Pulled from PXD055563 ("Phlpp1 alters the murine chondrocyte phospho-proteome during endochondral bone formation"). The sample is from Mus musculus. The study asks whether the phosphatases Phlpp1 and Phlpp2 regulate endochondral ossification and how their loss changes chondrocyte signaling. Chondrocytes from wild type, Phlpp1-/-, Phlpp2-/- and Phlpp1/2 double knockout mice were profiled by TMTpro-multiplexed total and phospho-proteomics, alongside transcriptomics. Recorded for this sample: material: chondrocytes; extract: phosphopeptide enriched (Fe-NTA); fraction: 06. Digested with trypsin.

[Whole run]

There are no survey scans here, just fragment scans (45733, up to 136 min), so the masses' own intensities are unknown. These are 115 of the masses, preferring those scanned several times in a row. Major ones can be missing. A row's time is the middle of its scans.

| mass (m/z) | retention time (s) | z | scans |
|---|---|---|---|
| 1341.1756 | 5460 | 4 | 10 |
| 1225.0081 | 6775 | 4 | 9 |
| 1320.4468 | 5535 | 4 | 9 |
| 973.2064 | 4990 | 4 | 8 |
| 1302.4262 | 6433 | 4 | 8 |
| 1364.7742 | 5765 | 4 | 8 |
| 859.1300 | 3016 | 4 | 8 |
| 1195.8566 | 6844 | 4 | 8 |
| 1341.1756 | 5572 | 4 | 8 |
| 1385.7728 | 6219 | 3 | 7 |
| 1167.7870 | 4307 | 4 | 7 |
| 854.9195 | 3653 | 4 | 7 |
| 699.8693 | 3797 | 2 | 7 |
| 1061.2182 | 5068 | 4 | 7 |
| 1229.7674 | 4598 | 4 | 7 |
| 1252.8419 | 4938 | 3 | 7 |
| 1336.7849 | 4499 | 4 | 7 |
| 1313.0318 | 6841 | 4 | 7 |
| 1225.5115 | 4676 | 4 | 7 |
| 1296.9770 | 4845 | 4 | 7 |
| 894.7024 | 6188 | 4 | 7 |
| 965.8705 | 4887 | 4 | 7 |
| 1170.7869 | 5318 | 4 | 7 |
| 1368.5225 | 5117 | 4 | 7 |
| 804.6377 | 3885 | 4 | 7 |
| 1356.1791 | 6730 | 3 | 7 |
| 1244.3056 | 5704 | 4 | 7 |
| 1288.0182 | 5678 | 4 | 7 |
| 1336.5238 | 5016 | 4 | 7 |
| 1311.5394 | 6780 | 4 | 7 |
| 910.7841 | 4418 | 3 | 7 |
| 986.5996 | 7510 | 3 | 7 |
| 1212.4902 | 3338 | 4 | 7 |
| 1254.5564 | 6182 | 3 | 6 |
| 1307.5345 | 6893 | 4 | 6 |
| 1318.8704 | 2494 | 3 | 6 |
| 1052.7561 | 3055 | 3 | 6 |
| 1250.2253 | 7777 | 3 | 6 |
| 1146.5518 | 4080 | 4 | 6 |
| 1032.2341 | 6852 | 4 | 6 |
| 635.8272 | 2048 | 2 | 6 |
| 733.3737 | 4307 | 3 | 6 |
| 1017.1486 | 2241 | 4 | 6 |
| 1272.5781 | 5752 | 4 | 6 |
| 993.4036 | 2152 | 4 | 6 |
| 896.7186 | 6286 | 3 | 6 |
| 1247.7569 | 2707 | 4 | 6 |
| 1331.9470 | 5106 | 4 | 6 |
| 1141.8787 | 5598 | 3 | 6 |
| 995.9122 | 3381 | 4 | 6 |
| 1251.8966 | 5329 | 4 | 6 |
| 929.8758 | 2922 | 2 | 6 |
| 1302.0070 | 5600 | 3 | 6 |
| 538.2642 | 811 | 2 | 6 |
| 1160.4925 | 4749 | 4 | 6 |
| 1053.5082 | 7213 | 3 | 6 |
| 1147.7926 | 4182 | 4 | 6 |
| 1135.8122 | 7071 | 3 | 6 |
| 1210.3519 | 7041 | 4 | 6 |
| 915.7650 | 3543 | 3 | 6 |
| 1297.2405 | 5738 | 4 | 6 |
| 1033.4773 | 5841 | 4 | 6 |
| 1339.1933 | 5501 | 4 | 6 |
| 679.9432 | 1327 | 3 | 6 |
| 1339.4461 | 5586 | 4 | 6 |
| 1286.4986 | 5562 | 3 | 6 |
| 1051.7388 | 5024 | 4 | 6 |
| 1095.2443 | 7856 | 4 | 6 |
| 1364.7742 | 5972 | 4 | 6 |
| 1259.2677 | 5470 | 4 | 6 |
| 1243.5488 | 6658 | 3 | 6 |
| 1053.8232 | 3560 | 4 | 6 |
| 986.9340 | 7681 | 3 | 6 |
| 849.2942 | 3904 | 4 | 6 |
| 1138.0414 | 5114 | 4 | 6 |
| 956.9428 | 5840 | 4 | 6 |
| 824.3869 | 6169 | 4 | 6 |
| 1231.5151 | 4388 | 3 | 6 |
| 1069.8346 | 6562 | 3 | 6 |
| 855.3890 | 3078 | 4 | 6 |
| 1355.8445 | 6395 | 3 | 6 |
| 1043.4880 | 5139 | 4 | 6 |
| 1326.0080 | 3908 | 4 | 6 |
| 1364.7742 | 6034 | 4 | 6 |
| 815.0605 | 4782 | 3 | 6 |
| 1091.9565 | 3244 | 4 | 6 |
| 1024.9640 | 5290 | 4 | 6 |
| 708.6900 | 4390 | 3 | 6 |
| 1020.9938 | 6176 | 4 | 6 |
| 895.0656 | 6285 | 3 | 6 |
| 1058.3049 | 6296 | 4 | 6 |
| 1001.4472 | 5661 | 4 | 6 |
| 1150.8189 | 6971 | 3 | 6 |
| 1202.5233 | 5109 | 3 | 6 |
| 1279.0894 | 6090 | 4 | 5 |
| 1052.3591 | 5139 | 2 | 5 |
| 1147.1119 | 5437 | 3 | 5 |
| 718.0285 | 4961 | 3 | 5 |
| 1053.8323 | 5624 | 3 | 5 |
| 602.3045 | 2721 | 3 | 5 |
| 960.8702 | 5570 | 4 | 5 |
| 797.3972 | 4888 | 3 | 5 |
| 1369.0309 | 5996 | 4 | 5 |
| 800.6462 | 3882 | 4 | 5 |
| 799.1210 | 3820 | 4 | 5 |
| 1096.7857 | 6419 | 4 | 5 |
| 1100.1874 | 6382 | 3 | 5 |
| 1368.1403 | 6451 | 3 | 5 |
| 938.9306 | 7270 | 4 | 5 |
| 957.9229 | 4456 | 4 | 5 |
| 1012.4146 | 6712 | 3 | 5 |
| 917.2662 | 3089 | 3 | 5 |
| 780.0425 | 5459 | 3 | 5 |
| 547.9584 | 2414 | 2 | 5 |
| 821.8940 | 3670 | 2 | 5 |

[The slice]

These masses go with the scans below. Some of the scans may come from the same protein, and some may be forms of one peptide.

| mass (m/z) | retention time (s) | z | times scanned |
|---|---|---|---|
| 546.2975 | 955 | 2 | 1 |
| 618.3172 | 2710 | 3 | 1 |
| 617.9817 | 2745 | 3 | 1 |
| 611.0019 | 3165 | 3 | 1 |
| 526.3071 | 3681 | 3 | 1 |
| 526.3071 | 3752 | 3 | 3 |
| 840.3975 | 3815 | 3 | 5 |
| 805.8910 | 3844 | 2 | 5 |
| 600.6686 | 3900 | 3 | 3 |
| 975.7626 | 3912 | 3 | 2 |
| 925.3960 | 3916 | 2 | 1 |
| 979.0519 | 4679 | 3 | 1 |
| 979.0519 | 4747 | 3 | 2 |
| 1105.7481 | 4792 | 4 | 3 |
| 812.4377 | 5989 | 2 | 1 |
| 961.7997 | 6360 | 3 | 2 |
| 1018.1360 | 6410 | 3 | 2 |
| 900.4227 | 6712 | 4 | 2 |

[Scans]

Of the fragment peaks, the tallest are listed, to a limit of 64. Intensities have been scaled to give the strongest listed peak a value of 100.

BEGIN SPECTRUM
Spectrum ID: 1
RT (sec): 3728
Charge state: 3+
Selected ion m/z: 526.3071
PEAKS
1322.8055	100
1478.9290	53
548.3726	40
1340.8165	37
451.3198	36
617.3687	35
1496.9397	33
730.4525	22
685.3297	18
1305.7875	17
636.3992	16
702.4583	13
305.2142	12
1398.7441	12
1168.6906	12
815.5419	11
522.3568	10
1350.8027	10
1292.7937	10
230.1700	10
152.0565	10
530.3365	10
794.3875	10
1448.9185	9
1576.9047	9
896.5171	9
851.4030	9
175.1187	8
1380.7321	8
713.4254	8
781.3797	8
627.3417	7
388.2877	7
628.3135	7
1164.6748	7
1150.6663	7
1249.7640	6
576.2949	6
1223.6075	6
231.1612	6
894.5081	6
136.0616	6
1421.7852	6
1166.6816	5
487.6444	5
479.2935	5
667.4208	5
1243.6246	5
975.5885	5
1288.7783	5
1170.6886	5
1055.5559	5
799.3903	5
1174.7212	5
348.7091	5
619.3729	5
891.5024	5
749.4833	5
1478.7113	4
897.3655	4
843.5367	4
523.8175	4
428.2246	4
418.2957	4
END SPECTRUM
Assigned peaks: 451.3198 = y1 +K[TMTpro]; 522.3568 = y2 +A; 636.3992 = y3 +N; 749.4833 = y4 +L; 231.1612 = b1++ +[TMTpro]-R; 628.3135 = b2 +S[Phospho]; 1055.5559 = b6; 619.3729 = y3-NH3; 530.3365 = b2-H3PO4; 617.3687 = b3-H3PO4; 730.4525 = b4-H3PO4; 843.5367 = b5-H3PO4; 479.2935 = b6-H3PO4++; 1576.9047 = precursor; 305.2142 = cleaved tag
Ranked matches:
  [TMTpro]-RS[Phospho]SLLNAK[TMTpro] [0.85]
  [TMTpro]-RSS[Phospho]LLNAK[TMTpro] [0.15]
Localization is not certain.
From: Rap guanine nucleotide exchange factor (GEF) 6 (Rapgef6, Q5NCJ1)

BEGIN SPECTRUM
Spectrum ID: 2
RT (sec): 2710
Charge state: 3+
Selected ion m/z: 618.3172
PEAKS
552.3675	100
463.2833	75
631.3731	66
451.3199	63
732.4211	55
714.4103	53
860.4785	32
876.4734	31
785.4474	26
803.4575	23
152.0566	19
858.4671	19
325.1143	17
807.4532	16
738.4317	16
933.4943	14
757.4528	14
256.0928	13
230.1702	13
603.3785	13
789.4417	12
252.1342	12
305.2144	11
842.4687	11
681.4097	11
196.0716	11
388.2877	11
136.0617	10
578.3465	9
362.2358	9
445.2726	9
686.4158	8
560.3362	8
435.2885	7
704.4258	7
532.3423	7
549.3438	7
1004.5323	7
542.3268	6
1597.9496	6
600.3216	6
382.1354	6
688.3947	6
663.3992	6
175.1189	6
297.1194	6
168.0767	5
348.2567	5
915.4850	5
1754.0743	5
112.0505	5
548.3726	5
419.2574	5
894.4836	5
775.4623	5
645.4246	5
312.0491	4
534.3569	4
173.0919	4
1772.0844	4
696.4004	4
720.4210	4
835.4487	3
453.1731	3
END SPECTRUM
Assigned peaks: 451.3199 = y1 +K[TMTpro]; 552.3675 = y2 +T; 681.4097 = y3 +E; 738.4317 = y4 +G; 362.2358 = b1 +[TMTpro]-G; 463.2833 = b2 +T; 560.3362 = b3 +P; 631.3731 = b4 +A; 732.4211 = b5 +T; 803.4575 = b6 +A; 860.4785 = b7 +G; 534.3569 = y2-H2O; 663.3992 = y3-H2O; 720.4210 = y4-H2O; 807.4532 = y5-H3PO4; 894.4836 = y6-H3PO4; 445.2726 = b2-H2O; 542.3268 = b3-H2O; 714.4103 = b5-H2O; 785.4474 = b6-H2O; 842.4687 = b7-H2O; 435.2885 = a2; 532.3423 = a3; 603.3785 = a4; 704.4258 = a5; 775.4623 = a6; 173.0919 = internal-AT; 305.2144 = cleaved tag
Ranked matches:
  [TMTpro]-GTPATAGSS[Phospho]GETK[TMTpro] as its M+1 isotope [0.85]
  [TMTpro]-GTPATAGS[Phospho]SGETK[TMTpro] as its M+1 isotope [0.15]
Localization is not certain.
From: Replication factor C subunit 4 (Rfc4, Q99J62)

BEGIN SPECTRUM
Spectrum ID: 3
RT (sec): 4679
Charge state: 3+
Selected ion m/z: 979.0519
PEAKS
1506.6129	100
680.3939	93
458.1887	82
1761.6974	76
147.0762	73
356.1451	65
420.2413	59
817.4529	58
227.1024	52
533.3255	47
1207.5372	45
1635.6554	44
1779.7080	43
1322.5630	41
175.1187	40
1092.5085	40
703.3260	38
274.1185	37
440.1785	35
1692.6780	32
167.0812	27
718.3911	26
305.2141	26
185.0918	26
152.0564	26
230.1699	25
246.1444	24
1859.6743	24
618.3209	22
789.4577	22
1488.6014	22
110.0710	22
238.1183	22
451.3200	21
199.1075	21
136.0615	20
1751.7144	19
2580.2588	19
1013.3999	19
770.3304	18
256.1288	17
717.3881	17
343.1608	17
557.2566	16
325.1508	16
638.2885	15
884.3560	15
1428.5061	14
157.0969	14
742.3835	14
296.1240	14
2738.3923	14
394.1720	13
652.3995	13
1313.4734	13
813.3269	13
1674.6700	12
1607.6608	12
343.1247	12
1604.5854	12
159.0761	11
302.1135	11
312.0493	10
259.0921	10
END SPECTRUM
Assigned peaks: 147.0762 = y1 +Q; 246.1444 = y2 +V; 703.3260 = y7; 420.2413 = b1 +[TMTpro]-D; 533.3255 = b2 +I; 680.3939 = b3 +F; 817.4529 = b4 +H; 1092.5085 = b6 +C[Carbamidomethyl]D; 1207.5372 = b7 +D; 1322.5630 = b8 +D; 1604.5854 = b10 +S[Phospho]D; 343.1608 = y3-H2O; 1506.6129 = b10-H3PO4; 1635.6554 = b11-H3PO4; 1692.6780 = b12-H3PO4; 1779.7080 = b13-H3PO4; 1859.6743 = b13-H2O; 652.3995 = a3; 789.4577 = a4; 157.0969 = internal-SP-CO; 159.0761 = internal-SA; 167.0812 = internal-SP-H2O; 185.0918 = internal-SP; 199.1075 = internal-PE-CO; 227.1024 = internal-PE; 238.1183 = internal-PSA-H2O; 256.1288 = internal-PSA; 259.0921 = internal-EE; 356.1451 = internal-PEE; 458.1887 = internal-PSASD; 557.2566 = internal-PSASDV; 110.0710 = imm. H; 305.2141 = cleaved tag
Ranked matches:
  [TMTpro]-DIFHC[Carbamidomethyl]DDDS[Phospho]DEGSPEEPSASDVQ [0.60]
  [TMTpro]-DIFHC[Carbamidomethyl]DDDSDEGS[Phospho]PEEPSASDVQ [0.35]
Localization is not certain.
From: Transcription termination factor 1 (Ttf1, Q62187)

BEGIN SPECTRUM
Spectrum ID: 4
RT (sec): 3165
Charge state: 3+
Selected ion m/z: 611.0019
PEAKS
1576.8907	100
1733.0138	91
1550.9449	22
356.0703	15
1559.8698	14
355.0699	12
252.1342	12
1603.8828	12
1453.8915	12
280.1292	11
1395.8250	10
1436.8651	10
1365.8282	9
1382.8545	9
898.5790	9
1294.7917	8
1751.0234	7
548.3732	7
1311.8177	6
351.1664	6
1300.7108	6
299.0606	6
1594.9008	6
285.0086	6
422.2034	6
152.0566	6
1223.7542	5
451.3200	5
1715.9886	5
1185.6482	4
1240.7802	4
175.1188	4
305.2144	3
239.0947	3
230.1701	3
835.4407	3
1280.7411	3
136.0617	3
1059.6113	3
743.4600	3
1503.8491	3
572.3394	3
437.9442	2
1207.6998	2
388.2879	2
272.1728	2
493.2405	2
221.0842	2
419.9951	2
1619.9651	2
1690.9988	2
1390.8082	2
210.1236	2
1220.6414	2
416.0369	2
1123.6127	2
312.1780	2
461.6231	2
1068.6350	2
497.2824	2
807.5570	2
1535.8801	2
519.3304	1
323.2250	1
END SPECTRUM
Assigned peaks: 451.3200 = y1 +K[TMTpro]; 548.3732 = y2 +P; 898.5790 = y5 +PPR; 1240.7802 = y8 +SVR; 1311.8177 = y9 +A; 1382.8545 = y10 +A; 1453.8915 = y11 +A; 1550.9449 = y12 +P; 519.3304 = y6-NH3++; 1223.7542 = y8-NH3; 1294.7917 = y9-NH3; 1365.8282 = y10-NH3; 1436.8651 = y11-NH3; 1619.9651 = y13-H3PO4; 280.1292 = b3-H3PO4; 351.1664 = b4-H3PO4; 422.2034 = b5-H3PO4; 493.2405 = b6-H3PO4; 835.4407 = b9-H3PO4; 1185.6482 = b12-H3PO4; 305.2144 = cleaved tag
Ranked matches:
  [Acetyl]-AS[Phospho]PAAASVRPPRPK[TMTpro] [0.99]
From: PRKR-interacting protein 1 (Prkrip1, Q9CWV6)

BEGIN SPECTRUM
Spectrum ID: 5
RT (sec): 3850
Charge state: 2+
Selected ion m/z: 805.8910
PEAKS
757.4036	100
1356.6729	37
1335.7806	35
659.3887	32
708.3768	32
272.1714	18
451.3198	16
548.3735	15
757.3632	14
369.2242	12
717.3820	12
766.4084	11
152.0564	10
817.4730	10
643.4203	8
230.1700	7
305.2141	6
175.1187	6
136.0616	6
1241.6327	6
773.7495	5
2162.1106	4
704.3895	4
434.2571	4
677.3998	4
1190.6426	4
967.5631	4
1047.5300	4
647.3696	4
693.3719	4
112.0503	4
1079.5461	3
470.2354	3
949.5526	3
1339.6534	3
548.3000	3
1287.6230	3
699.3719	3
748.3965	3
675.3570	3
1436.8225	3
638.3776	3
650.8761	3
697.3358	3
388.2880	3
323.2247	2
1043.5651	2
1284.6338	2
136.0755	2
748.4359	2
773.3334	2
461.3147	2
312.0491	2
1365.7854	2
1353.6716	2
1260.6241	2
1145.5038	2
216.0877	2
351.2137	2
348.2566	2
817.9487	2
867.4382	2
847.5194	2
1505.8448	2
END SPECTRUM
Assigned peaks: 175.1187 = y1 +R; 272.1714 = y2 +P; 434.2571 = b1 +[TMTpro]-E; 548.3000 = b2 +N; 647.3696 = b3 +V; 704.3895 = b4 +G; 817.4730 = b5 +L; 1043.5651 = b7 +PE; 470.2354 = y4-H3PO4; 1079.5461 = y10-H3PO4; 1241.6327 = b9-H3PO4; 305.2141 = cleaved tag
Ranked matches:
  [TMTpro]-ENVGLPEES[Phospho]PR [0.90]
From: Protein ELYS (Ahctf1, Q8CJF7)

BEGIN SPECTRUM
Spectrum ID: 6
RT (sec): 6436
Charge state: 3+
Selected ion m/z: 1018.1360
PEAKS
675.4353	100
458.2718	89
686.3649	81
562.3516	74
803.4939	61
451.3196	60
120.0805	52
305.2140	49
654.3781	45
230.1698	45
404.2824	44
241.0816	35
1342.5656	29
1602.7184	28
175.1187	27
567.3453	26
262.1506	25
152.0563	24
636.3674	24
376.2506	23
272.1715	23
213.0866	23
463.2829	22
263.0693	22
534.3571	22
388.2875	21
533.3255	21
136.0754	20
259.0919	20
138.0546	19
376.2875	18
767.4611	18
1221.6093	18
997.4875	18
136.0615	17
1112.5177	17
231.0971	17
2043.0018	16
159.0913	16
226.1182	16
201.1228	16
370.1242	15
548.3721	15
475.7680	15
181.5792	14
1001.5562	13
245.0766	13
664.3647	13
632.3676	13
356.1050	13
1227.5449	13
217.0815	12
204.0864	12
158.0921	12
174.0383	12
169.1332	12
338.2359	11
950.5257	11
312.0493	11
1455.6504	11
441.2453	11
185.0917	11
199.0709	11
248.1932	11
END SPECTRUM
Assigned peaks: 175.1187 = y1 +R; 262.1506 = y2 +S; 458.2718 = y4 +PV; 686.3649 = y6 +PM; 376.2506 = b1 +[TMTpro]-A; 463.2829 = b2 +S; 562.3516 = b3 +V; 675.4353 = b4 +L; 803.4939 = b5 +Q; 950.5257 = b6 +M[Oxidation]; 158.0921 = y1-NH3; 441.2453 = y4-NH3; 997.4875 = y9-H3PO4; 1112.5177 = y10-H3PO4; 1227.5449 = y11-H3PO4; 1342.5656 = y12-H3PO4; 1455.6504 = y13-H3PO4; 1602.7184 = y14-H3PO4; 1001.5562 = b7-CH4SO; 1221.6093 = b9-H2O; 534.3571 = a3; 201.1228 = internal-SI; 226.1182 = internal-QP; 263.0693 = internal-M[Oxidation]D; 120.0805 = imm. F; 305.2140 = cleaved tag
Ranked matches:
  [TMTpro]-ASVLQM[Oxidation]DSSIFLDDDS[Phospho]NQPMPVSR [0.99]
From: UPF0688 protein C1orf174 homolog (Q80WR5)

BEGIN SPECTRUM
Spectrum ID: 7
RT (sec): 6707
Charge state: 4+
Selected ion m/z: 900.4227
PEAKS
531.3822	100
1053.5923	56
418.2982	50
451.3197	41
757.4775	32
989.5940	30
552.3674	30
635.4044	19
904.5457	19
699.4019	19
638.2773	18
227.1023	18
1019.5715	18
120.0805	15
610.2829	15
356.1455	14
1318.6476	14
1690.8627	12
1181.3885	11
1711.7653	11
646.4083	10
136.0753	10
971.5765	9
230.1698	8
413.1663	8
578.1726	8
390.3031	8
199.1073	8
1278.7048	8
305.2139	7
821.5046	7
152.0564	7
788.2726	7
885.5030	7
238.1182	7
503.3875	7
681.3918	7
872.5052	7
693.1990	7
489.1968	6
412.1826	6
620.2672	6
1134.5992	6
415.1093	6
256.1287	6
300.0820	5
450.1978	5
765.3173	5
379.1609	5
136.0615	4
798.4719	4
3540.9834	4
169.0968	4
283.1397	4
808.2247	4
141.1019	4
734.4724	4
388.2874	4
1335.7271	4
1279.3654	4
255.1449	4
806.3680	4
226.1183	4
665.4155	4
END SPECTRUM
Assigned peaks: 451.3197 = y1 +K[TMTpro]; 552.3674 = y2 +T; 699.4019 = y3 +M[Oxidation]; 798.4719 = y4 +V; 885.5030 = y5 +S; 1053.5923 = y7 +PA; 1278.7048 = y10 +PGA; 1335.7271 = y11 +G; 1690.8627 = y14 +PEE; 418.2982 = b1 +[TMTpro]-L; 531.3822 = b2 +L; 757.4775 = b4 +PE; 904.5457 = b5 +F; 1019.5715 = b6 +D; 1134.5992 = b7 +D; 635.4044 = y3-CH4SO; 681.3918 = y3-H2O; 734.4724 = y4-CH4SO; 821.5046 = y5-CH4SO; 989.5940 = y7-CH4SO; 1318.6476 = b9-H3PO4; 1711.7653 = b12-H3PO4; 390.3031 = a1; 503.3875 = a2; 141.1019 = internal-AP-CO; 169.0968 = internal-AP; 199.1073 = internal-PE-CO; 226.1183 = internal-PGA; 227.1023 = internal-PE; 238.1182 = internal-PAS-H2O; 256.1287 = internal-PAS; 283.1397 = internal-GPGA; 356.1455 = internal-PEE; 413.1663 = internal-PEEG; 489.1968 = internal-PEFD; 120.0805 = imm. F; 136.0753 = imm. Y; 305.2139 = cleaved tag
Ranked matches:
  [TMTpro]-LLPEFDDS[Phospho]DYDDVPEEGPGAPASVM[Oxidation]TK[TMTpro] [0.99]
From: Arf-GAP with Rho-GAP domain, ANK repeat and PH domain-containing protein 1 (Arap1, Q4LDD4)

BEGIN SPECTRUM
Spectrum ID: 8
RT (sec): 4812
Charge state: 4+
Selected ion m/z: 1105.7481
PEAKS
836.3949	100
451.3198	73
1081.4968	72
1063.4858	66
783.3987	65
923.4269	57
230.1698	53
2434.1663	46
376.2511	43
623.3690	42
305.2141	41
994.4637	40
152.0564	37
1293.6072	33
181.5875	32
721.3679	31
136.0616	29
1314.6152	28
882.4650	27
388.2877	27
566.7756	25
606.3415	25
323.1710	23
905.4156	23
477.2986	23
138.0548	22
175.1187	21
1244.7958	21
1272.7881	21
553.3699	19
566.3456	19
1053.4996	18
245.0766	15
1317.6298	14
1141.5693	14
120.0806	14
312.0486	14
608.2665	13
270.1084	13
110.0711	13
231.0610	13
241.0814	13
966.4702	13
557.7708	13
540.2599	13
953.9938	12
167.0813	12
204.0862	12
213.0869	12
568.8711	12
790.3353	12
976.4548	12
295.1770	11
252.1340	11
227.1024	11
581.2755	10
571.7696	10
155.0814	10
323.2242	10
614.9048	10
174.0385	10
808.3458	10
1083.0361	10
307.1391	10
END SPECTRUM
Assigned peaks: 451.3198 = y1 +K[TMTpro]; 566.3456 = y2 +D; 623.3690 = y3 +G; 783.3987 = y4 +C[Carbamidomethyl]; 882.4650 = y5 +V; 1141.5693 = y7 +C[Carbamidomethyl]V; 953.9938 = y14++; 1083.0361 = y16++ +EE; 2434.1663 = y19 +PGD; 1317.6298 = y21++ +AE; 376.2511 = b1 +[TMTpro]-A; 477.2986 = b2 +T; 606.3415 = b3 +E; 721.3679 = b4 +D; 836.3949 = b5 +D; 923.4269 = b6 +S; 994.4637 = b7 +A; 1081.4968 = b8 +S; 905.4156 = b6-H2O; 976.4548 = b7-H2O; 1063.4858 = b8-H2O; 1314.6152 = b11-H2O; 966.4702 = a7; 1053.4996 = a8; 155.0814 = internal-PG; 227.1024 = internal-EP; 231.0610 = internal-DD; 245.0766 = internal-ED; 252.1340 = internal-PPG; 270.1084 = internal-PGD; 323.1710 = internal-PPGA; 305.2141 = cleaved tag
Ranked matches:
  [TMTpro]-ATEDDSASPPGATS[Phospho]DAEPGDEERPGLQVDC[Carbamidomethyl]VVC[Carbamidomethyl]GDK[TMTpro] [0.50]
  [TMTpro]-ATEDDSASPPGAT[Phospho]SDAEPGDEERPGLQVDC[Carbamidomethyl]VVC[Carbamidomethyl]GDK[TMTpro] [0.40]
  [TMTpro]-ATEDDSAS[Phospho]PPGATSDAEPGDEERPGLQVDC[Carbamidomethyl]VVC[Carbamidomethyl]GDK[TMTpro] [0.10]
Localization is not certain.
From: Nuclear receptor subfamily 2 group F member 6 (Nr2f6, P43136)

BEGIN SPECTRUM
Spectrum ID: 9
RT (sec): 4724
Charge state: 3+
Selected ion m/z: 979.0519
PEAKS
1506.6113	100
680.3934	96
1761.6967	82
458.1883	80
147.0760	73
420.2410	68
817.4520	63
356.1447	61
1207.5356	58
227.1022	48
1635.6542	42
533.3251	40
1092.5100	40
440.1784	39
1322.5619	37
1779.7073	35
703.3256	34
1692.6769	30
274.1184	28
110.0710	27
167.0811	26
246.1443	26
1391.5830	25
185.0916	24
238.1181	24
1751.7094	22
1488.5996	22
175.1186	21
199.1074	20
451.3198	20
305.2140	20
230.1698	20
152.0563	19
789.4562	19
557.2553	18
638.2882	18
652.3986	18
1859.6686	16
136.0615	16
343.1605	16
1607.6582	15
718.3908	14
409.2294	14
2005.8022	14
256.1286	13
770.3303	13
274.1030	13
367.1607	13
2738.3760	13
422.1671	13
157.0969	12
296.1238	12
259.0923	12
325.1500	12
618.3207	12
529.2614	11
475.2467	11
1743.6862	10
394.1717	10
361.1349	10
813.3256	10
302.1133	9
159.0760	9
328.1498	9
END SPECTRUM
Assigned peaks: 147.0760 = y1 +Q; 246.1443 = y2 +V; 703.3256 = y7; 420.2410 = b1 +[TMTpro]-D; 533.3251 = b2 +I; 680.3934 = b3 +F; 817.4520 = b4 +H; 409.2294 = b4++; 1092.5100 = b6 +C[Carbamidomethyl]D; 1207.5356 = b7 +D; 1322.5619 = b8 +D; 343.1605 = y3-H2O; 1391.5830 = b9-H2O; 1506.6113 = b10-H2O; 1635.6542 = b11-H2O; 1692.6769 = b12-H2O; 1779.7073 = b13-H3PO4; 1859.6686 = b13-H2O; 2005.8022 = b15-H3PO4; 652.3986 = a3; 789.4562 = a4; 157.0969 = internal-PS-CO; 159.0760 = internal-SA; 167.0811 = internal-PS-H2O; 185.0916 = internal-PS; 199.1074 = internal-PE-CO; 227.1022 = internal-PE; 238.1181 = internal-PSA-H2O; 256.1286 = internal-PSA; 259.0923 = internal-EE; 274.1030 = internal-ASD; 356.1447 = internal-PEE; 361.1349 = internal-SASD; 458.1883 = internal-PSASD; 557.2553 = internal-PSASDV; 110.0710 = imm. H; 305.2140 = cleaved tag
Ranked matches:
  [TMTpro]-DIFHC[Carbamidomethyl]DDDSDEGS[Phospho]PEEPSASDVQ [0.70]
  [TMTpro]-DIFHC[Carbamidomethyl]DDDS[Phospho]DEGSPEEPSASDVQ [0.30]
Localization is not certain.
From: Transcription termination factor 1 (Ttf1, Q62187)

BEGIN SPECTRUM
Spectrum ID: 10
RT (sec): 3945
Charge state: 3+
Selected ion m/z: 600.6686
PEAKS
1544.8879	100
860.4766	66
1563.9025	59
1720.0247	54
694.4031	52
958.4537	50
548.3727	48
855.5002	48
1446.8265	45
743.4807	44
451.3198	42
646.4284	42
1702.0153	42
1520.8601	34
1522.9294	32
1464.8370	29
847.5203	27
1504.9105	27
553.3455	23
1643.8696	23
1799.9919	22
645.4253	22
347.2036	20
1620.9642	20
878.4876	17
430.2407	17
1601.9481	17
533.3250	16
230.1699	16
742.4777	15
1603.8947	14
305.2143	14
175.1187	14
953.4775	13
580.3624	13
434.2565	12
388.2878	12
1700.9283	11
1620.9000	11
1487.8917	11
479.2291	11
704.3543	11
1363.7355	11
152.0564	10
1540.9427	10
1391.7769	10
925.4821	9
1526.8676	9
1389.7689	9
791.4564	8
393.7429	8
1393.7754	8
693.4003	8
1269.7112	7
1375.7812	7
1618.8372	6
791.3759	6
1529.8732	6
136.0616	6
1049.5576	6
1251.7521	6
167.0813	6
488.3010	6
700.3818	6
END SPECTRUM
Assigned peaks: 451.3198 = y1 +K[TMTpro]; 580.3624 = y2 +E; 847.5203 = y5 +PGI; 434.2565 = b1 +[TMTpro]-E; 533.3250 = b2 +V; 393.7429 = b4++ +PR; 953.4775 = b5 +S[Phospho]; 855.5002 = b5-H3PO4; 925.4821 = a5; 1799.9919 = precursor; 305.2143 = cleaved tag
Ranked matches:
  [TMTpro]-EVPRS[Phospho]PGIEK[TMTpro] [0.90]
From: Protein PRRC2B (Prrc2b, Q7TPM1)

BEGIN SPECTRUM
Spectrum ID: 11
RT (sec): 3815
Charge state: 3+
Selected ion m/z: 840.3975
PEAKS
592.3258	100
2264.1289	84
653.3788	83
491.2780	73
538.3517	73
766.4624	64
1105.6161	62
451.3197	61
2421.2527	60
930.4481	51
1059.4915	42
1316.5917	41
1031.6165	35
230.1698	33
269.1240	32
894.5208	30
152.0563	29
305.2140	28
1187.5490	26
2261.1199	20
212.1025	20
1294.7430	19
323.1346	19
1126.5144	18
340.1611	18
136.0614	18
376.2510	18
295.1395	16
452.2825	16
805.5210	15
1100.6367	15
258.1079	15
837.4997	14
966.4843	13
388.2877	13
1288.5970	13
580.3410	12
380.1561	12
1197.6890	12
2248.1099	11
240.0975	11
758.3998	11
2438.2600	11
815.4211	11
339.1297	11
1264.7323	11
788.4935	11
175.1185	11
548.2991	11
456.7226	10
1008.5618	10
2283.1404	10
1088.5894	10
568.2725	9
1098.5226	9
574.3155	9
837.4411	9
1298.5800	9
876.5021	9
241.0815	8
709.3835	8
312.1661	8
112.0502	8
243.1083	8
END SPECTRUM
Assigned peaks: 451.3197 = y1 +K[TMTpro]; 538.3517 = y2 +S; 653.3788 = y3 +D; 766.4624 = y4 +L; 837.4997 = y5 +A; 894.5208 = y6 +G; 1008.5618 = y7 +N; 1105.6161 = y8 +P; 376.2510 = b1 +[TMTpro]-A; 491.2780 = b2 +D; 592.3258 = b3 +T; 876.5021 = y6-H2O; 1088.5894 = y8-NH3; 574.3155 = b3-H2O; 758.3998 = b5-H3PO4; 815.4211 = b6-H3PO4; 930.4481 = b7-H3PO4; 1059.4915 = b8-H3PO4; 1187.5490 = b9-H3PO4; 1316.5917 = b10-H3PO4; 212.1025 = internal-PN; 240.0975 = internal-EQ-H2O; 243.1083 = internal-NGA; 258.1079 = internal-EQ; 269.1240 = internal-PNG; 340.1611 = internal-PNGA; 568.2725 = internal-PNGALD; 305.2140 = cleaved tag
Ranked matches:
  [TMTpro]-ADTPS[Phospho]GDEQEPNGALDSK[TMTpro] [0.98]
From: SRSF protein kinase 1 (Srpk1, O70551)

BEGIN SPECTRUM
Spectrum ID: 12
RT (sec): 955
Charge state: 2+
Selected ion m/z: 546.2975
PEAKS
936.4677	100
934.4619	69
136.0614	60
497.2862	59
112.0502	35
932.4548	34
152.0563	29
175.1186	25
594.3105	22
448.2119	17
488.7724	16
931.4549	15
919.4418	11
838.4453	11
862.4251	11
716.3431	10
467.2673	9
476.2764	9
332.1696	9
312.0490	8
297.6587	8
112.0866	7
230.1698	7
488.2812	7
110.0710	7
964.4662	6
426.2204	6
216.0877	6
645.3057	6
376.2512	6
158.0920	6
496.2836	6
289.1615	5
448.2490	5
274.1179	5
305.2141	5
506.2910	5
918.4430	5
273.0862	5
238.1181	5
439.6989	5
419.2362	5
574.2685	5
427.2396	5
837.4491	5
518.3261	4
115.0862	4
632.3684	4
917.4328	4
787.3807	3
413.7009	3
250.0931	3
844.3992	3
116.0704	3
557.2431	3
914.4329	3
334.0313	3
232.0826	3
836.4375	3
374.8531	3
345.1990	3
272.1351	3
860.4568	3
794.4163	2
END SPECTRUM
Assigned peaks: 175.1186 = y1 +R; 289.1615 = y3 +GG; 574.2685 = y8; 645.3057 = y9 +A; 716.3431 = y10 +A; 376.2512 = b1 +[TMTpro]-A; 518.3261 = b3 +AA; 632.3684 = b5 +GG; 860.4568 = b9; 158.0920 = y1-NH3; 272.1351 = y3-NH3; 557.2431 = y8-NH3; 112.0866 = imm. R-NH3; 305.2141 = cleaved tag
Ranked matches:
  [TMTpro]-AAAGGGGGGGR [0.90]
From: Heterogeneous nuclear ribonucleoprotein L (Hnrnpl, Q8R081)

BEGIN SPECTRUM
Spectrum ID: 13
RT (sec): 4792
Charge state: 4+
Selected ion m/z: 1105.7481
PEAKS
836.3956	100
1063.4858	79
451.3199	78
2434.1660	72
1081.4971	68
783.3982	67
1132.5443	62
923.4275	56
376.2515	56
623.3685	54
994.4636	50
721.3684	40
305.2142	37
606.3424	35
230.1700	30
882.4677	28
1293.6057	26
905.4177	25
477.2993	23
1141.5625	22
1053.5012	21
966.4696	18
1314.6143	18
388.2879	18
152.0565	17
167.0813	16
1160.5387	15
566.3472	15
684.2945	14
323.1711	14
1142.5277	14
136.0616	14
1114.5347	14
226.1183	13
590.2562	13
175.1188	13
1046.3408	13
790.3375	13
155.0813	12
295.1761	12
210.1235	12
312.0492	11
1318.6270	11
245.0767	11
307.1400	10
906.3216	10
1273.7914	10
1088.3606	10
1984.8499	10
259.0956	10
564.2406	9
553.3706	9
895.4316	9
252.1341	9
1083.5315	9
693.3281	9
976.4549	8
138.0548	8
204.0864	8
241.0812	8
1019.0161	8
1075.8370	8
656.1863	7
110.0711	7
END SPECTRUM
Assigned peaks: 451.3199 = y1 +K[TMTpro]; 566.3472 = y2 +D; 623.3685 = y3 +G; 783.3982 = y4 +C[Carbamidomethyl]; 882.4677 = y5 +V; 1141.5625 = y7 +C[Carbamidomethyl]V; 2434.1660 = y19; 376.2515 = b1 +[TMTpro]-A; 477.2993 = b2 +T; 606.3424 = b3 +E; 721.3684 = b4 +D; 836.3956 = b5 +D; 923.4275 = b6 +S; 994.4636 = b7 +A; 905.4177 = b6-H2O; 976.4549 = b7-H2O; 1063.4858 = b8-H3PO4; 1160.5387 = b9-H3PO4; 1314.6143 = b11-H3PO4; 895.4316 = a6; 966.4696 = a7; 155.0813 = internal-PG; 226.1183 = internal-PGA; 245.0767 = internal-ED; 252.1341 = internal-PPG; 323.1711 = internal-PPGA; 684.2945 = internal-PGDEER; 305.2142 = cleaved tag
Ranked matches:
  [TMTpro]-ATEDDSAS[Phospho]PPGATSDAEPGDEERPGLQVDC[Carbamidomethyl]VVC[Carbamidomethyl]GDK[TMTpro] [0.35]
  [TMTpro]-ATEDDSASPPGATS[Phospho]DAEPGDEERPGLQVDC[Carbamidomethyl]VVC[Carbamidomethyl]GDK[TMTpro] [0.30]
  [TMTpro]-ATEDDSASPPGAT[Phospho]SDAEPGDEERPGLQVDC[Carbamidomethyl]VVC[Carbamidomethyl]GDK[TMTpro] [0.20]
Localization is not certain.
From: Nuclear receptor subfamily 2 group F member 6 (Nr2f6, P43136)

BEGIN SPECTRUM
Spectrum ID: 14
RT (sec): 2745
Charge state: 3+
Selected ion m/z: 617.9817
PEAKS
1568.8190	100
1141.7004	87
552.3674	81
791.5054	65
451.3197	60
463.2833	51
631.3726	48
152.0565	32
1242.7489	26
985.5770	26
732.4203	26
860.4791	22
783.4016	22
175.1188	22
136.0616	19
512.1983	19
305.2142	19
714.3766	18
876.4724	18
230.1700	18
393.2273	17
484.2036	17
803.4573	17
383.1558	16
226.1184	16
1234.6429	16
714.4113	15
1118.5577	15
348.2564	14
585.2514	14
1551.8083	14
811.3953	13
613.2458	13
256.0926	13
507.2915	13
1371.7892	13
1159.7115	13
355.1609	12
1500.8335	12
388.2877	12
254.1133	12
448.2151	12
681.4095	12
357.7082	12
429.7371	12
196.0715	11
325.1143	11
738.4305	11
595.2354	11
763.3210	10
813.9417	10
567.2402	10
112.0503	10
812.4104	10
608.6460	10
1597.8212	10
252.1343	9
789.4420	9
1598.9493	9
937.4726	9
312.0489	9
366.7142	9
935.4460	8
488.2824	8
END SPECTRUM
Assigned peaks: 451.3197 = y1 +K[TMTpro]; 552.3674 = y2 +T; 681.4095 = y3 +E; 738.4305 = y4 +G; 463.2833 = b2 +[TMTpro]-GT; 631.3726 = b4 +PA; 732.4203 = b5 +T; 803.4573 = b6 +A; 860.4791 = b7 +G; 714.4113 = b5-H2O; 305.2142 = cleaved tag
Ranked matches:
  [TMTpro]-GTPATAGSS[Phospho]GETK[TMTpro] [0.55]
  [TMTpro]-GTPATAGS[Phospho]SGETK[TMTpro] [0.40]
Localization is not certain.
From: Replication factor C subunit 4 (Rfc4, Q99J62)

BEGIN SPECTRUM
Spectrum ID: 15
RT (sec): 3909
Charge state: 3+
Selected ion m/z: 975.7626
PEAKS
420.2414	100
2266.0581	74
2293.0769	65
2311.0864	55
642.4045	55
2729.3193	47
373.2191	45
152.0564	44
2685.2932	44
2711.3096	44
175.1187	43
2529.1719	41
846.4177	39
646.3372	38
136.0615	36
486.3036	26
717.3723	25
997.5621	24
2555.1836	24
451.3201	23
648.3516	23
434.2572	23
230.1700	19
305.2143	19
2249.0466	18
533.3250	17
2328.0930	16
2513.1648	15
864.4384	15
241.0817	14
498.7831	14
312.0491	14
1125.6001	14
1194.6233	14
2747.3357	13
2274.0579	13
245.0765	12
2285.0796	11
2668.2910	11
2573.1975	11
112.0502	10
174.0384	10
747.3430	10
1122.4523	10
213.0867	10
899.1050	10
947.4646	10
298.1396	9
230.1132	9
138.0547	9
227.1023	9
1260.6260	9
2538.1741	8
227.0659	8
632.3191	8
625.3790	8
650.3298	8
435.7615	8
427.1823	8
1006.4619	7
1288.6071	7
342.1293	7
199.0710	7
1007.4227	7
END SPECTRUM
Assigned peaks: 175.1187 = y1 +R; 373.2191 = y3 +PT; 486.3036 = y4 +I; 642.4045 = y5 +R; 435.7615 = y7++ +ID; 420.2414 = b1 +[TMTpro]-D; 646.3372 = b3 +PE; 717.3723 = b4 +A; 846.4177 = b5 +E; 947.4646 = b6 +T; 625.3790 = y5-NH3; 498.7831 = y9-H3PO4++; 1125.6001 = y10-H3PO4; 298.1396 = internal-PEA; 427.1823 = internal-PEAE; 305.2143 = cleaved tag
Ranked matches:
  [TMTpro]-DPEAETQEETTS[Phospho]EGS[Phospho]IDRIPTR [0.65]
  [TMTpro]-DPEAETQEET[Phospho]TSEGS[Phospho]IDRIPTR [0.15]
  [TMTpro]-DPEAETQEETT[Phospho]SEGS[Phospho]IDRIPTR [0.10]
Localization is not certain.
From: Solute carrier family 45 member 4 (Slc45a4, Q0P5V9)

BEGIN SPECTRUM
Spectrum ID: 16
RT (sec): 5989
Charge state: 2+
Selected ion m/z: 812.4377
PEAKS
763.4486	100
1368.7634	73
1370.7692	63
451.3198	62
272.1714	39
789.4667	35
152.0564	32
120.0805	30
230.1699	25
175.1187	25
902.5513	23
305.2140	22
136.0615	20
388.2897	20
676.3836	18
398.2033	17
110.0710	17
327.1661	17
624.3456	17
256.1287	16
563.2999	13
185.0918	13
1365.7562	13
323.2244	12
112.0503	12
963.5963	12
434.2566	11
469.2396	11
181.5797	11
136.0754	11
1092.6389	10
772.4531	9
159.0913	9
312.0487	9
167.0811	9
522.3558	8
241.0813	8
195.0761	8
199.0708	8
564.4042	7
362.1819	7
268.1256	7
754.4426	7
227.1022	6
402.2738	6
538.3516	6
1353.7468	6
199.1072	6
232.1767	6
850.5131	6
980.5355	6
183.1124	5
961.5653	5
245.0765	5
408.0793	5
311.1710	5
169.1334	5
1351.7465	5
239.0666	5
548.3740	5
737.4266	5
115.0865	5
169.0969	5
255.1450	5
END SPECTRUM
Assigned peaks: 175.1187 = y1 +R; 272.1714 = y2 +P; 434.2566 = b1 +[TMTpro]-E; 563.2999 = b2 +E; 676.3836 = b3 +L; 789.4667 = b4 +L; 902.5513 = b5 +L; 255.1450 = y2-NH3; 624.3456 = y6-H3PO4; 737.4266 = y7-H3PO4; 850.5131 = y8-H3PO4; 963.5963 = y9-H3PO4; 1092.6389 = y10-H3PO4; 763.4486 = precursor-H3PO4++; 305.2140 = cleaved tag
Ranked matches:
  [TMTpro]-EELLLPSVS[Phospho]PR [0.90]
  [TMTpro]-EELLLPS[Phospho]VSPR [0.10]
Localization is not certain.
From: Arf-GAP with Rho-GAP domain, ANK repeat and PH domain-containing protein 1 (Arap1, Q4LDD4)

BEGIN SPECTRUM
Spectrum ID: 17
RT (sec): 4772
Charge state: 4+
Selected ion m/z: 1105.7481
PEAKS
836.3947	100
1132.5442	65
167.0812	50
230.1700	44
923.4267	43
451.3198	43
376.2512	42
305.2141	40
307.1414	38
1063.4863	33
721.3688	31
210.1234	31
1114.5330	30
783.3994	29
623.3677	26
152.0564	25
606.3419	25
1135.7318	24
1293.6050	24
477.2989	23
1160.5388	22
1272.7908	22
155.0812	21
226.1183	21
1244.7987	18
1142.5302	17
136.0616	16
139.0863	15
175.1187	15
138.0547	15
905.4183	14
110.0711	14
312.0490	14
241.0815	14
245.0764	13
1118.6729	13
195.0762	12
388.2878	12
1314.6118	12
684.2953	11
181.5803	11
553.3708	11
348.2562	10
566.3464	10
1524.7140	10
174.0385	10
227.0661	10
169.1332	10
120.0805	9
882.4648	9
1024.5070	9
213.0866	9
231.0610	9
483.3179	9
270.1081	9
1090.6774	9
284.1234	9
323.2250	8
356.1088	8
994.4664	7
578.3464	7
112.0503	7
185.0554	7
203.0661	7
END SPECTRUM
Assigned peaks: 451.3198 = y1 +K[TMTpro]; 566.3464 = y2 +D; 623.3677 = y3 +G; 783.3994 = y4 +C[Carbamidomethyl]; 882.4648 = y5 +V; 376.2512 = b1 +[TMTpro]-A; 477.2989 = b2 +T; 606.3419 = b3 +E; 721.3688 = b4 +D; 836.3947 = b5 +D; 923.4267 = b6 +S; 994.4664 = b7 +A; 905.4183 = b6-H2O; 1063.4863 = b8-H3PO4; 1160.5388 = b9-H3PO4; 1314.6118 = b11-H3PO4; 348.2562 = a1; 578.3464 = a3; 226.1183 = internal-PGA; 270.1081 = internal-PGD; 284.1234 = internal-EPG; 684.2953 = internal-PGDEER; 305.2141 = cleaved tag
Ranked matches:
  [TMTpro]-ATEDDSAS[Phospho]PPGATSDAEPGDEERPGLQVDC[Carbamidomethyl]VVC[Carbamidomethyl]GDK[TMTpro] [0.90]
From: Nuclear receptor subfamily 2 group F member 6 (Nr2f6, P43136)

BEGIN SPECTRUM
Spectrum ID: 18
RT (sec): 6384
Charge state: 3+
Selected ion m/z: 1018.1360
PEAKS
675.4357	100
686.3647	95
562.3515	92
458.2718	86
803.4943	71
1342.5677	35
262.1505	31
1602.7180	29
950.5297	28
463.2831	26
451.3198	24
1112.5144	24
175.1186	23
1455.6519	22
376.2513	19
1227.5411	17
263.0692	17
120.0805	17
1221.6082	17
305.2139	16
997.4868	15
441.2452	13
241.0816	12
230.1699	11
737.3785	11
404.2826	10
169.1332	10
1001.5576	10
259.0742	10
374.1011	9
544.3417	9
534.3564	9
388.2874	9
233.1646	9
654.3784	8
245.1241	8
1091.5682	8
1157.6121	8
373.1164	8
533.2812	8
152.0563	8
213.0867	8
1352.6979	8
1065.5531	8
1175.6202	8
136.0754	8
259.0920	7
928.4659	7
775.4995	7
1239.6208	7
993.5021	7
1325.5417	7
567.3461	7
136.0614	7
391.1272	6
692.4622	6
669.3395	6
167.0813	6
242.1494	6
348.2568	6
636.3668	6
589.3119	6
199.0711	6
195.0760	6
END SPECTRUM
Same precursor as scan 6. Recurring here: scan 6's b3, b4, b5, b6, y1, y2, y4 and y6.
Assigned peaks: 175.1186 = y1 +R; 262.1505 = y2 +S; 458.2718 = y4 +PV; 589.3119 = y5 +M; 686.3647 = y6 +P; 928.4659 = y8 +NQ; 376.2513 = b1 +[TMTpro]-A; 463.2831 = b2 +S; 562.3515 = b3 +V; 675.4357 = b4 +L; 803.4943 = b5 +Q; 950.5297 = b6 +M[Oxidation]; 1065.5531 = b7 +D; 1239.6208 = b9 +SS; 1352.6979 = b10 +I; 245.1241 = y2-NH3; 441.2452 = y4-NH3; 669.3395 = y6-NH3; 997.4868 = y9-H3PO4; 1112.5144 = y10-H3PO4; 1227.5411 = y11-H3PO4; 1342.5677 = y12-H3PO4; 1455.6519 = y13-H3PO4; 1602.7180 = y14-H3PO4; 544.3417 = b3-H2O; 1001.5576 = b7-CH4SO; 1175.6202 = b9-CH4SO; 1221.6082 = b9-H2O; 348.2568 = a1; 534.3564 = a3; 775.4995 = a5; 242.1494 = internal-LQ; 263.0692 = internal-M[Oxidation]D; 391.1272 = internal-QM[Oxidation]D; 120.0805 = imm. F; 305.2139 = cleaved tag
Ranked matches:
  [TMTpro]-ASVLQM[Oxidation]DSSIFLDDDS[Phospho]NQPMPVSR [0.99]
From: UPF0688 protein C1orf174 homolog (Q80WR5)

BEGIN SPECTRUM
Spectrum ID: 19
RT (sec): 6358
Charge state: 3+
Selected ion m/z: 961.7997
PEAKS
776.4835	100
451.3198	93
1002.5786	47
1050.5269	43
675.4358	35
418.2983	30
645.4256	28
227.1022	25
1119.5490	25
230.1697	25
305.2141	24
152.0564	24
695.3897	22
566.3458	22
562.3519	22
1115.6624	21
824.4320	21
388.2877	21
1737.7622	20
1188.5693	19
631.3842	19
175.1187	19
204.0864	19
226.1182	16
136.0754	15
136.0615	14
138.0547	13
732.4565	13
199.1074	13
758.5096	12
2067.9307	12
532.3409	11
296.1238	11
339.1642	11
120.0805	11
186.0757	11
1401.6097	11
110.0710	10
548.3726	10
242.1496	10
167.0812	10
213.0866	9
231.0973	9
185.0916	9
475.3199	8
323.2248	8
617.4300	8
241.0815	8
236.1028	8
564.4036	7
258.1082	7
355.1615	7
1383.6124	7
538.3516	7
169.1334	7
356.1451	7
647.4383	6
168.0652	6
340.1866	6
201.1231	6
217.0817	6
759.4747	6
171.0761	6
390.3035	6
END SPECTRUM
Assigned peaks: 451.3198 = y1 +K[TMTpro]; 566.3458 = y2 +D; 695.3897 = y3 +E; 824.4320 = y4 +E; 1050.5269 = y6 +PE; 1401.6097 = y9 +PSS[Phospho]; 418.2983 = b1 +[TMTpro]-L; 475.3199 = b2 +G; 562.3519 = b3 +S; 675.4358 = b4 +L; 776.4835 = b5 +T; 1002.5786 = b7 +PE; 1115.6624 = b8 +I; 1119.5490 = y7-H3PO4; 390.3035 = a1; 647.4383 = a4; 167.0812 = internal-PS-H2O; 185.0916 = internal-PS; 199.1074 = internal-TP; 201.1231 = internal-SL; 227.1022 = internal-PE; 340.1866 = internal-PEI; 356.1451 = internal-PEE; 305.2141 = cleaved tag
Ranked matches:
  [TMTpro]-LGSLTPEIVST[Phospho]PSS[Phospho]PEEEDK[TMTpro] [0.60]
  [TMTpro]-LGSLTPEIVS[Phospho]TPSS[Phospho]PEEEDK[TMTpro] [0.25]
  [TMTpro]-LGSLTPEIVSTPS[Phospho]S[Phospho]PEEEDK[TMTpro] [0.10]
Localization is not certain.
From: UBX domain-containing protein 2B (Ubxn2b, Q0KL01)

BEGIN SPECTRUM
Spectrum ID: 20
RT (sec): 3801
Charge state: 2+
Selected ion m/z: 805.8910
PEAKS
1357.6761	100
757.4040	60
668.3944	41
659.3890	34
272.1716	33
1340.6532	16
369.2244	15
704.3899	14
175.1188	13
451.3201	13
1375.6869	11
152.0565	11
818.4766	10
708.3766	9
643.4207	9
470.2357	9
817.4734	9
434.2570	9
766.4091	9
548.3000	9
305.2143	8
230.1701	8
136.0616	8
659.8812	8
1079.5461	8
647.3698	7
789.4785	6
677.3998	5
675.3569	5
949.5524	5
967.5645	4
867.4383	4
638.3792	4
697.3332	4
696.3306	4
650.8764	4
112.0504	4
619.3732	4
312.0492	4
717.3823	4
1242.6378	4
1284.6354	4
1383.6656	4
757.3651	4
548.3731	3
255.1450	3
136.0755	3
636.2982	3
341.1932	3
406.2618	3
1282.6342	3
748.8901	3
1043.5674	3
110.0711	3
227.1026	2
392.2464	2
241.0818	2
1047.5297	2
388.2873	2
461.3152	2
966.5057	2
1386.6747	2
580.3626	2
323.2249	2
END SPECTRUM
Same precursor as scan 5. The peaks in common include that scan's b1, b2, b3, b4, b5, b7, y1 and y2.
Assigned peaks: 175.1188 = y1 +R; 272.1716 = y2 +P; 434.2570 = b1 +[TMTpro]-E; 548.3000 = b2 +N; 647.3698 = b3 +V; 704.3899 = b4 +G; 817.4734 = b5 +L; 1043.5674 = b7 +PE; 255.1450 = y2-NH3; 341.1932 = y3-H3PO4; 470.2357 = y4-H3PO4; 696.3306 = y6-H3PO4; 1079.5461 = y10-H3PO4; 406.2618 = a1; 619.3732 = a3; 789.4785 = a5; 305.2143 = cleaved tag; 818.4766 = b5 iso1
Ranked matches:
  [TMTpro]-ENVGLPEES[Phospho]PR [0.99]
From: Protein ELYS (Ahctf1, Q8CJF7)

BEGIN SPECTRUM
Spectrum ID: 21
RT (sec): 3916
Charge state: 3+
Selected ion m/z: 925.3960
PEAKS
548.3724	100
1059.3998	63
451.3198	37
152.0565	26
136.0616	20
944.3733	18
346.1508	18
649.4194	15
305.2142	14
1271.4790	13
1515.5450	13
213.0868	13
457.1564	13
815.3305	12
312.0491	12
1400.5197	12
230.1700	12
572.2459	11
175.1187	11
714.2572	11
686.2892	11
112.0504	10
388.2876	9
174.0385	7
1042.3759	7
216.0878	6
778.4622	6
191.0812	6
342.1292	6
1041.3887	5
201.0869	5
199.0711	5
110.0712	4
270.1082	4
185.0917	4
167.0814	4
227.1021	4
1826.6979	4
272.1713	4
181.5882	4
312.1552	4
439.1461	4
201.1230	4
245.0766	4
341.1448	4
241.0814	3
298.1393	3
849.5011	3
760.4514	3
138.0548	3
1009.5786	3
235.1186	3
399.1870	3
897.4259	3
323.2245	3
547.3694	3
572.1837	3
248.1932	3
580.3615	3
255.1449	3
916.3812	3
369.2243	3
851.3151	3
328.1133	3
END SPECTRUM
Assigned peaks: nothing assigned
Ranked matches: no peptide assigned

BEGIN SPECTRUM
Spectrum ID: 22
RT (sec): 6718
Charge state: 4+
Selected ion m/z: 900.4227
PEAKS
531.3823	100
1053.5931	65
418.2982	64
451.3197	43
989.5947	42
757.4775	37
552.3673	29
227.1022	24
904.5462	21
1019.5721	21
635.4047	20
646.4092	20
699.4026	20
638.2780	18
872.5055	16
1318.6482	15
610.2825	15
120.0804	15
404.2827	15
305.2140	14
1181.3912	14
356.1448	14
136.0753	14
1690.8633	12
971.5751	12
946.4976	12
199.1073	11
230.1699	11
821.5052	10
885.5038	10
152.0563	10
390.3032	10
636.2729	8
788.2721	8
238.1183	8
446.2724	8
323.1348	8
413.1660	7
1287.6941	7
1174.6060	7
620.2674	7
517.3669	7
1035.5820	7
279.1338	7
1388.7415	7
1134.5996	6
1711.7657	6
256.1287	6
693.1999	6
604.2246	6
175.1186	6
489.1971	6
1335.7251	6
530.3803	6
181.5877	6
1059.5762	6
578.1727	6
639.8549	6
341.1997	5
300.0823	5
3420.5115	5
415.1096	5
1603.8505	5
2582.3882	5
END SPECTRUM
Same precursor as scan 7 and at about the same time. Shared peaks include that scan's b7, y1, y2, y3, y5, y7, y11 and y14.
Assigned peaks: 451.3197 = y1 +K[TMTpro]; 552.3673 = y2 +T; 699.4026 = y3 +M[Oxidation]; 885.5038 = y5 +SV; 1053.5931 = y7 +PA; 639.8549 = y10++ +PGA; 1335.7251 = y11 +G; 1690.8633 = y14 +PEE; 418.2982 = b1 +[TMTpro]-L; 531.3823 = b2 +L; 757.4775 = b4 +PE; 904.5462 = b5 +F; 1019.5721 = b6 +D; 1134.5996 = b7 +D; 635.4047 = y3-CH4SO; 341.1997 = y3-H2O++; 821.5052 = y5-CH4SO; 989.5947 = y7-CH4SO; 1035.5820 = y7-H2O; 1318.6482 = b9-H3PO4; 1711.7657 = b12-H3PO4; 390.3032 = a1; 199.1073 = internal-PE-CO; 227.1022 = internal-PE; 238.1183 = internal-PAS-H2O; 256.1287 = internal-PAS; 356.1448 = internal-PEE; 413.1660 = internal-PEEG; 489.1971 = internal-PEFD; 604.2246 = internal-PEFDD; 120.0804 = imm. F; 136.0753 = imm. Y; 305.2140 = cleaved tag
Ranked matches:
  [TMTpro]-LLPEFDDS[Phospho]DYDDVPEEGPGAPASVM[Oxidation]TK[TMTpro] [0.99]
From: Arf-GAP with Rho-GAP domain, ANK repeat and PH domain-containing protein 1 (Arap1, Q4LDD4)

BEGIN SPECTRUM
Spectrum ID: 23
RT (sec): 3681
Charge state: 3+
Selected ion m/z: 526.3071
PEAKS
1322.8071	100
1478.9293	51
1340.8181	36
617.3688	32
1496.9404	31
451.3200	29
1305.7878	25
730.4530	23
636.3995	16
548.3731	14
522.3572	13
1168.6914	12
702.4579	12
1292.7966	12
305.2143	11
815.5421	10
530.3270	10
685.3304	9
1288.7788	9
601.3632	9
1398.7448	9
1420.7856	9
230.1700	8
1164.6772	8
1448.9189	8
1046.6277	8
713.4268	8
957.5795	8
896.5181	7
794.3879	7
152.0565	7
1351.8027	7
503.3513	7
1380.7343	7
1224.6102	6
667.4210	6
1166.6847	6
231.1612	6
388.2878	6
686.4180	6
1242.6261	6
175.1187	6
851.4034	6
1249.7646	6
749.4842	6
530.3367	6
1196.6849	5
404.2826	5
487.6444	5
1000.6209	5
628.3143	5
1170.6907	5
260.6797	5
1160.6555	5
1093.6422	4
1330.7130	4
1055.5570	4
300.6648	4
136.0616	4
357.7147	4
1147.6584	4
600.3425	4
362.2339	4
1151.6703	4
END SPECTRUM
Same precursor as scan 1. The peaks in common include that scan's b1++, b2, b6, y1, y2, y3 and y4.
Assigned peaks: 451.3200 = y1 +K[TMTpro]; 522.3572 = y2 +A; 636.3995 = y3 +N; 749.4842 = y4 +L; 231.1612 = b1++ +[TMTpro]-R; 628.3143 = b2 +S[Phospho]; 1055.5570 = b6; 530.3367 = b2-H3PO4; 617.3688 = b3-H3PO4; 730.4530 = b4-H3PO4; 957.5795 = b6-H3PO4; 305.2143 = cleaved tag
Ranked matches:
  [TMTpro]-RS[Phospho]SLLNAK[TMTpro] [0.85]
  [TMTpro]-RSS[Phospho]LLNAK[TMTpro] [0.10]
Localization is not certain.
From: Rap guanine nucleotide exchange factor (GEF) 6 (Rapgef6, Q5NCJ1)

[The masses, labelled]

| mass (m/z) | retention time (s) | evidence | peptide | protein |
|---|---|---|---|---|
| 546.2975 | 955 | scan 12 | [TMTpro]-AAAGGGGGGGR | Hnrnpl |
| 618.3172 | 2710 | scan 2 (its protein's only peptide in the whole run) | [TMTpro]-GTPATAGSS[Phospho]GETK[TMTpro] as its M+1 isotope (site uncertain) | Rfc4 (rests on one peptide) |
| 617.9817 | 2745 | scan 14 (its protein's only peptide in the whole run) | [TMTpro]-GTPATAGSS[Phospho]GETK[TMTpro] (site uncertain) | Rfc4 (rests on one peptide) |
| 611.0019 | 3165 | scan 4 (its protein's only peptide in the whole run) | [Acetyl]-AS[Phospho]PAAASVRPPRPK[TMTpro] | Prkrip1 (rests on one peptide) |
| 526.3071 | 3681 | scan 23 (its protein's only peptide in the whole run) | [TMTpro]-RS[Phospho]SLLNAK[TMTpro] (site uncertain) | Rapgef6 (rests on one peptide) |
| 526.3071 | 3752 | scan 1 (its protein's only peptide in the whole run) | [TMTpro]-RS[Phospho]SLLNAK[TMTpro] (site uncertain) | Rapgef6 (rests on one peptide) |
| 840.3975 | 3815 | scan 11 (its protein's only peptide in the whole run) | [TMTpro]-ADTPS[Phospho]GDEQEPNGALDSK[TMTpro] | Srpk1 (rests on one peptide) |
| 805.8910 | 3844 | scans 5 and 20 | [TMTpro]-ENVGLPEES[Phospho]PR | Ahctf1 |
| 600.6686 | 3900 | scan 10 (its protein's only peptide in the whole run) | [TMTpro]-EVPRS[Phospho]PGIEK[TMTpro] | Prrc2b (rests on one peptide) |
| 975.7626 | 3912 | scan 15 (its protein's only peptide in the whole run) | [TMTpro]-DPEAETQEETTS[Phospho]EGS[Phospho]IDRIPTR (site uncertain) | Slc45a4 (rests on one peptide) |
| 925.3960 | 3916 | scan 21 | unlabelled | - |
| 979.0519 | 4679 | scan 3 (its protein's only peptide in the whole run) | [TMTpro]-DIFHC[Carbamidomethyl]DDDS[Phospho]DEGSPEEPSASDVQ (site uncertain) | Ttf1 (rests on one peptide) |
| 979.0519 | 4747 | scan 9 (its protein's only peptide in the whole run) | [TMTpro]-DIFHC[Carbamidomethyl]DDDSDEGS[Phospho]PEEPSASDVQ (site uncertain) | Ttf1 (rests on one peptide) |
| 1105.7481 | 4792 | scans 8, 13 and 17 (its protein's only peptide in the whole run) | [TMTpro]-ATEDDSAS[Phospho]PPGATSDAEPGDEERPGLQVDC[Carbamidomethyl]VVC[Carbamidomethyl]GDK[TMTpro] | Nr2f6 (rests on one peptide) |
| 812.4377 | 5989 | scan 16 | [TMTpro]-EELLLPSVS[Phospho]PR (site uncertain) | Arap1 |
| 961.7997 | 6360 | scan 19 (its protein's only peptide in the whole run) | [TMTpro]-LGSLTPEIVST[Phospho]PSS[Phospho]PEEEDK[TMTpro] (site uncertain) | Ubxn2b (rests on one peptide) |
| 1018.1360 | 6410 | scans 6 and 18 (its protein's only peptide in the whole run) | [TMTpro]-ASVLQM[Oxidation]DSSIFLDDDS[Phospho]NQPMPVSR | UPF0688 protein C1orf174 homolog (Q80WR5) (rests on one peptide) |
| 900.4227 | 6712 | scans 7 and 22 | [TMTpro]-LLPEFDDS[Phospho]DYDDVPEEGPGAPASVM[Oxidation]TK[TMTpro] | Arap1 |

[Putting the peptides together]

- Scans 7, 16 and 22: 2 peptides of Arf-GAP with Rho-GAP domain, ANK repeat and PH domain-containing protein 1 (Arap1, Q4LDD4). These scans cover residues 175-185 and 225-251 of its 1452 residues.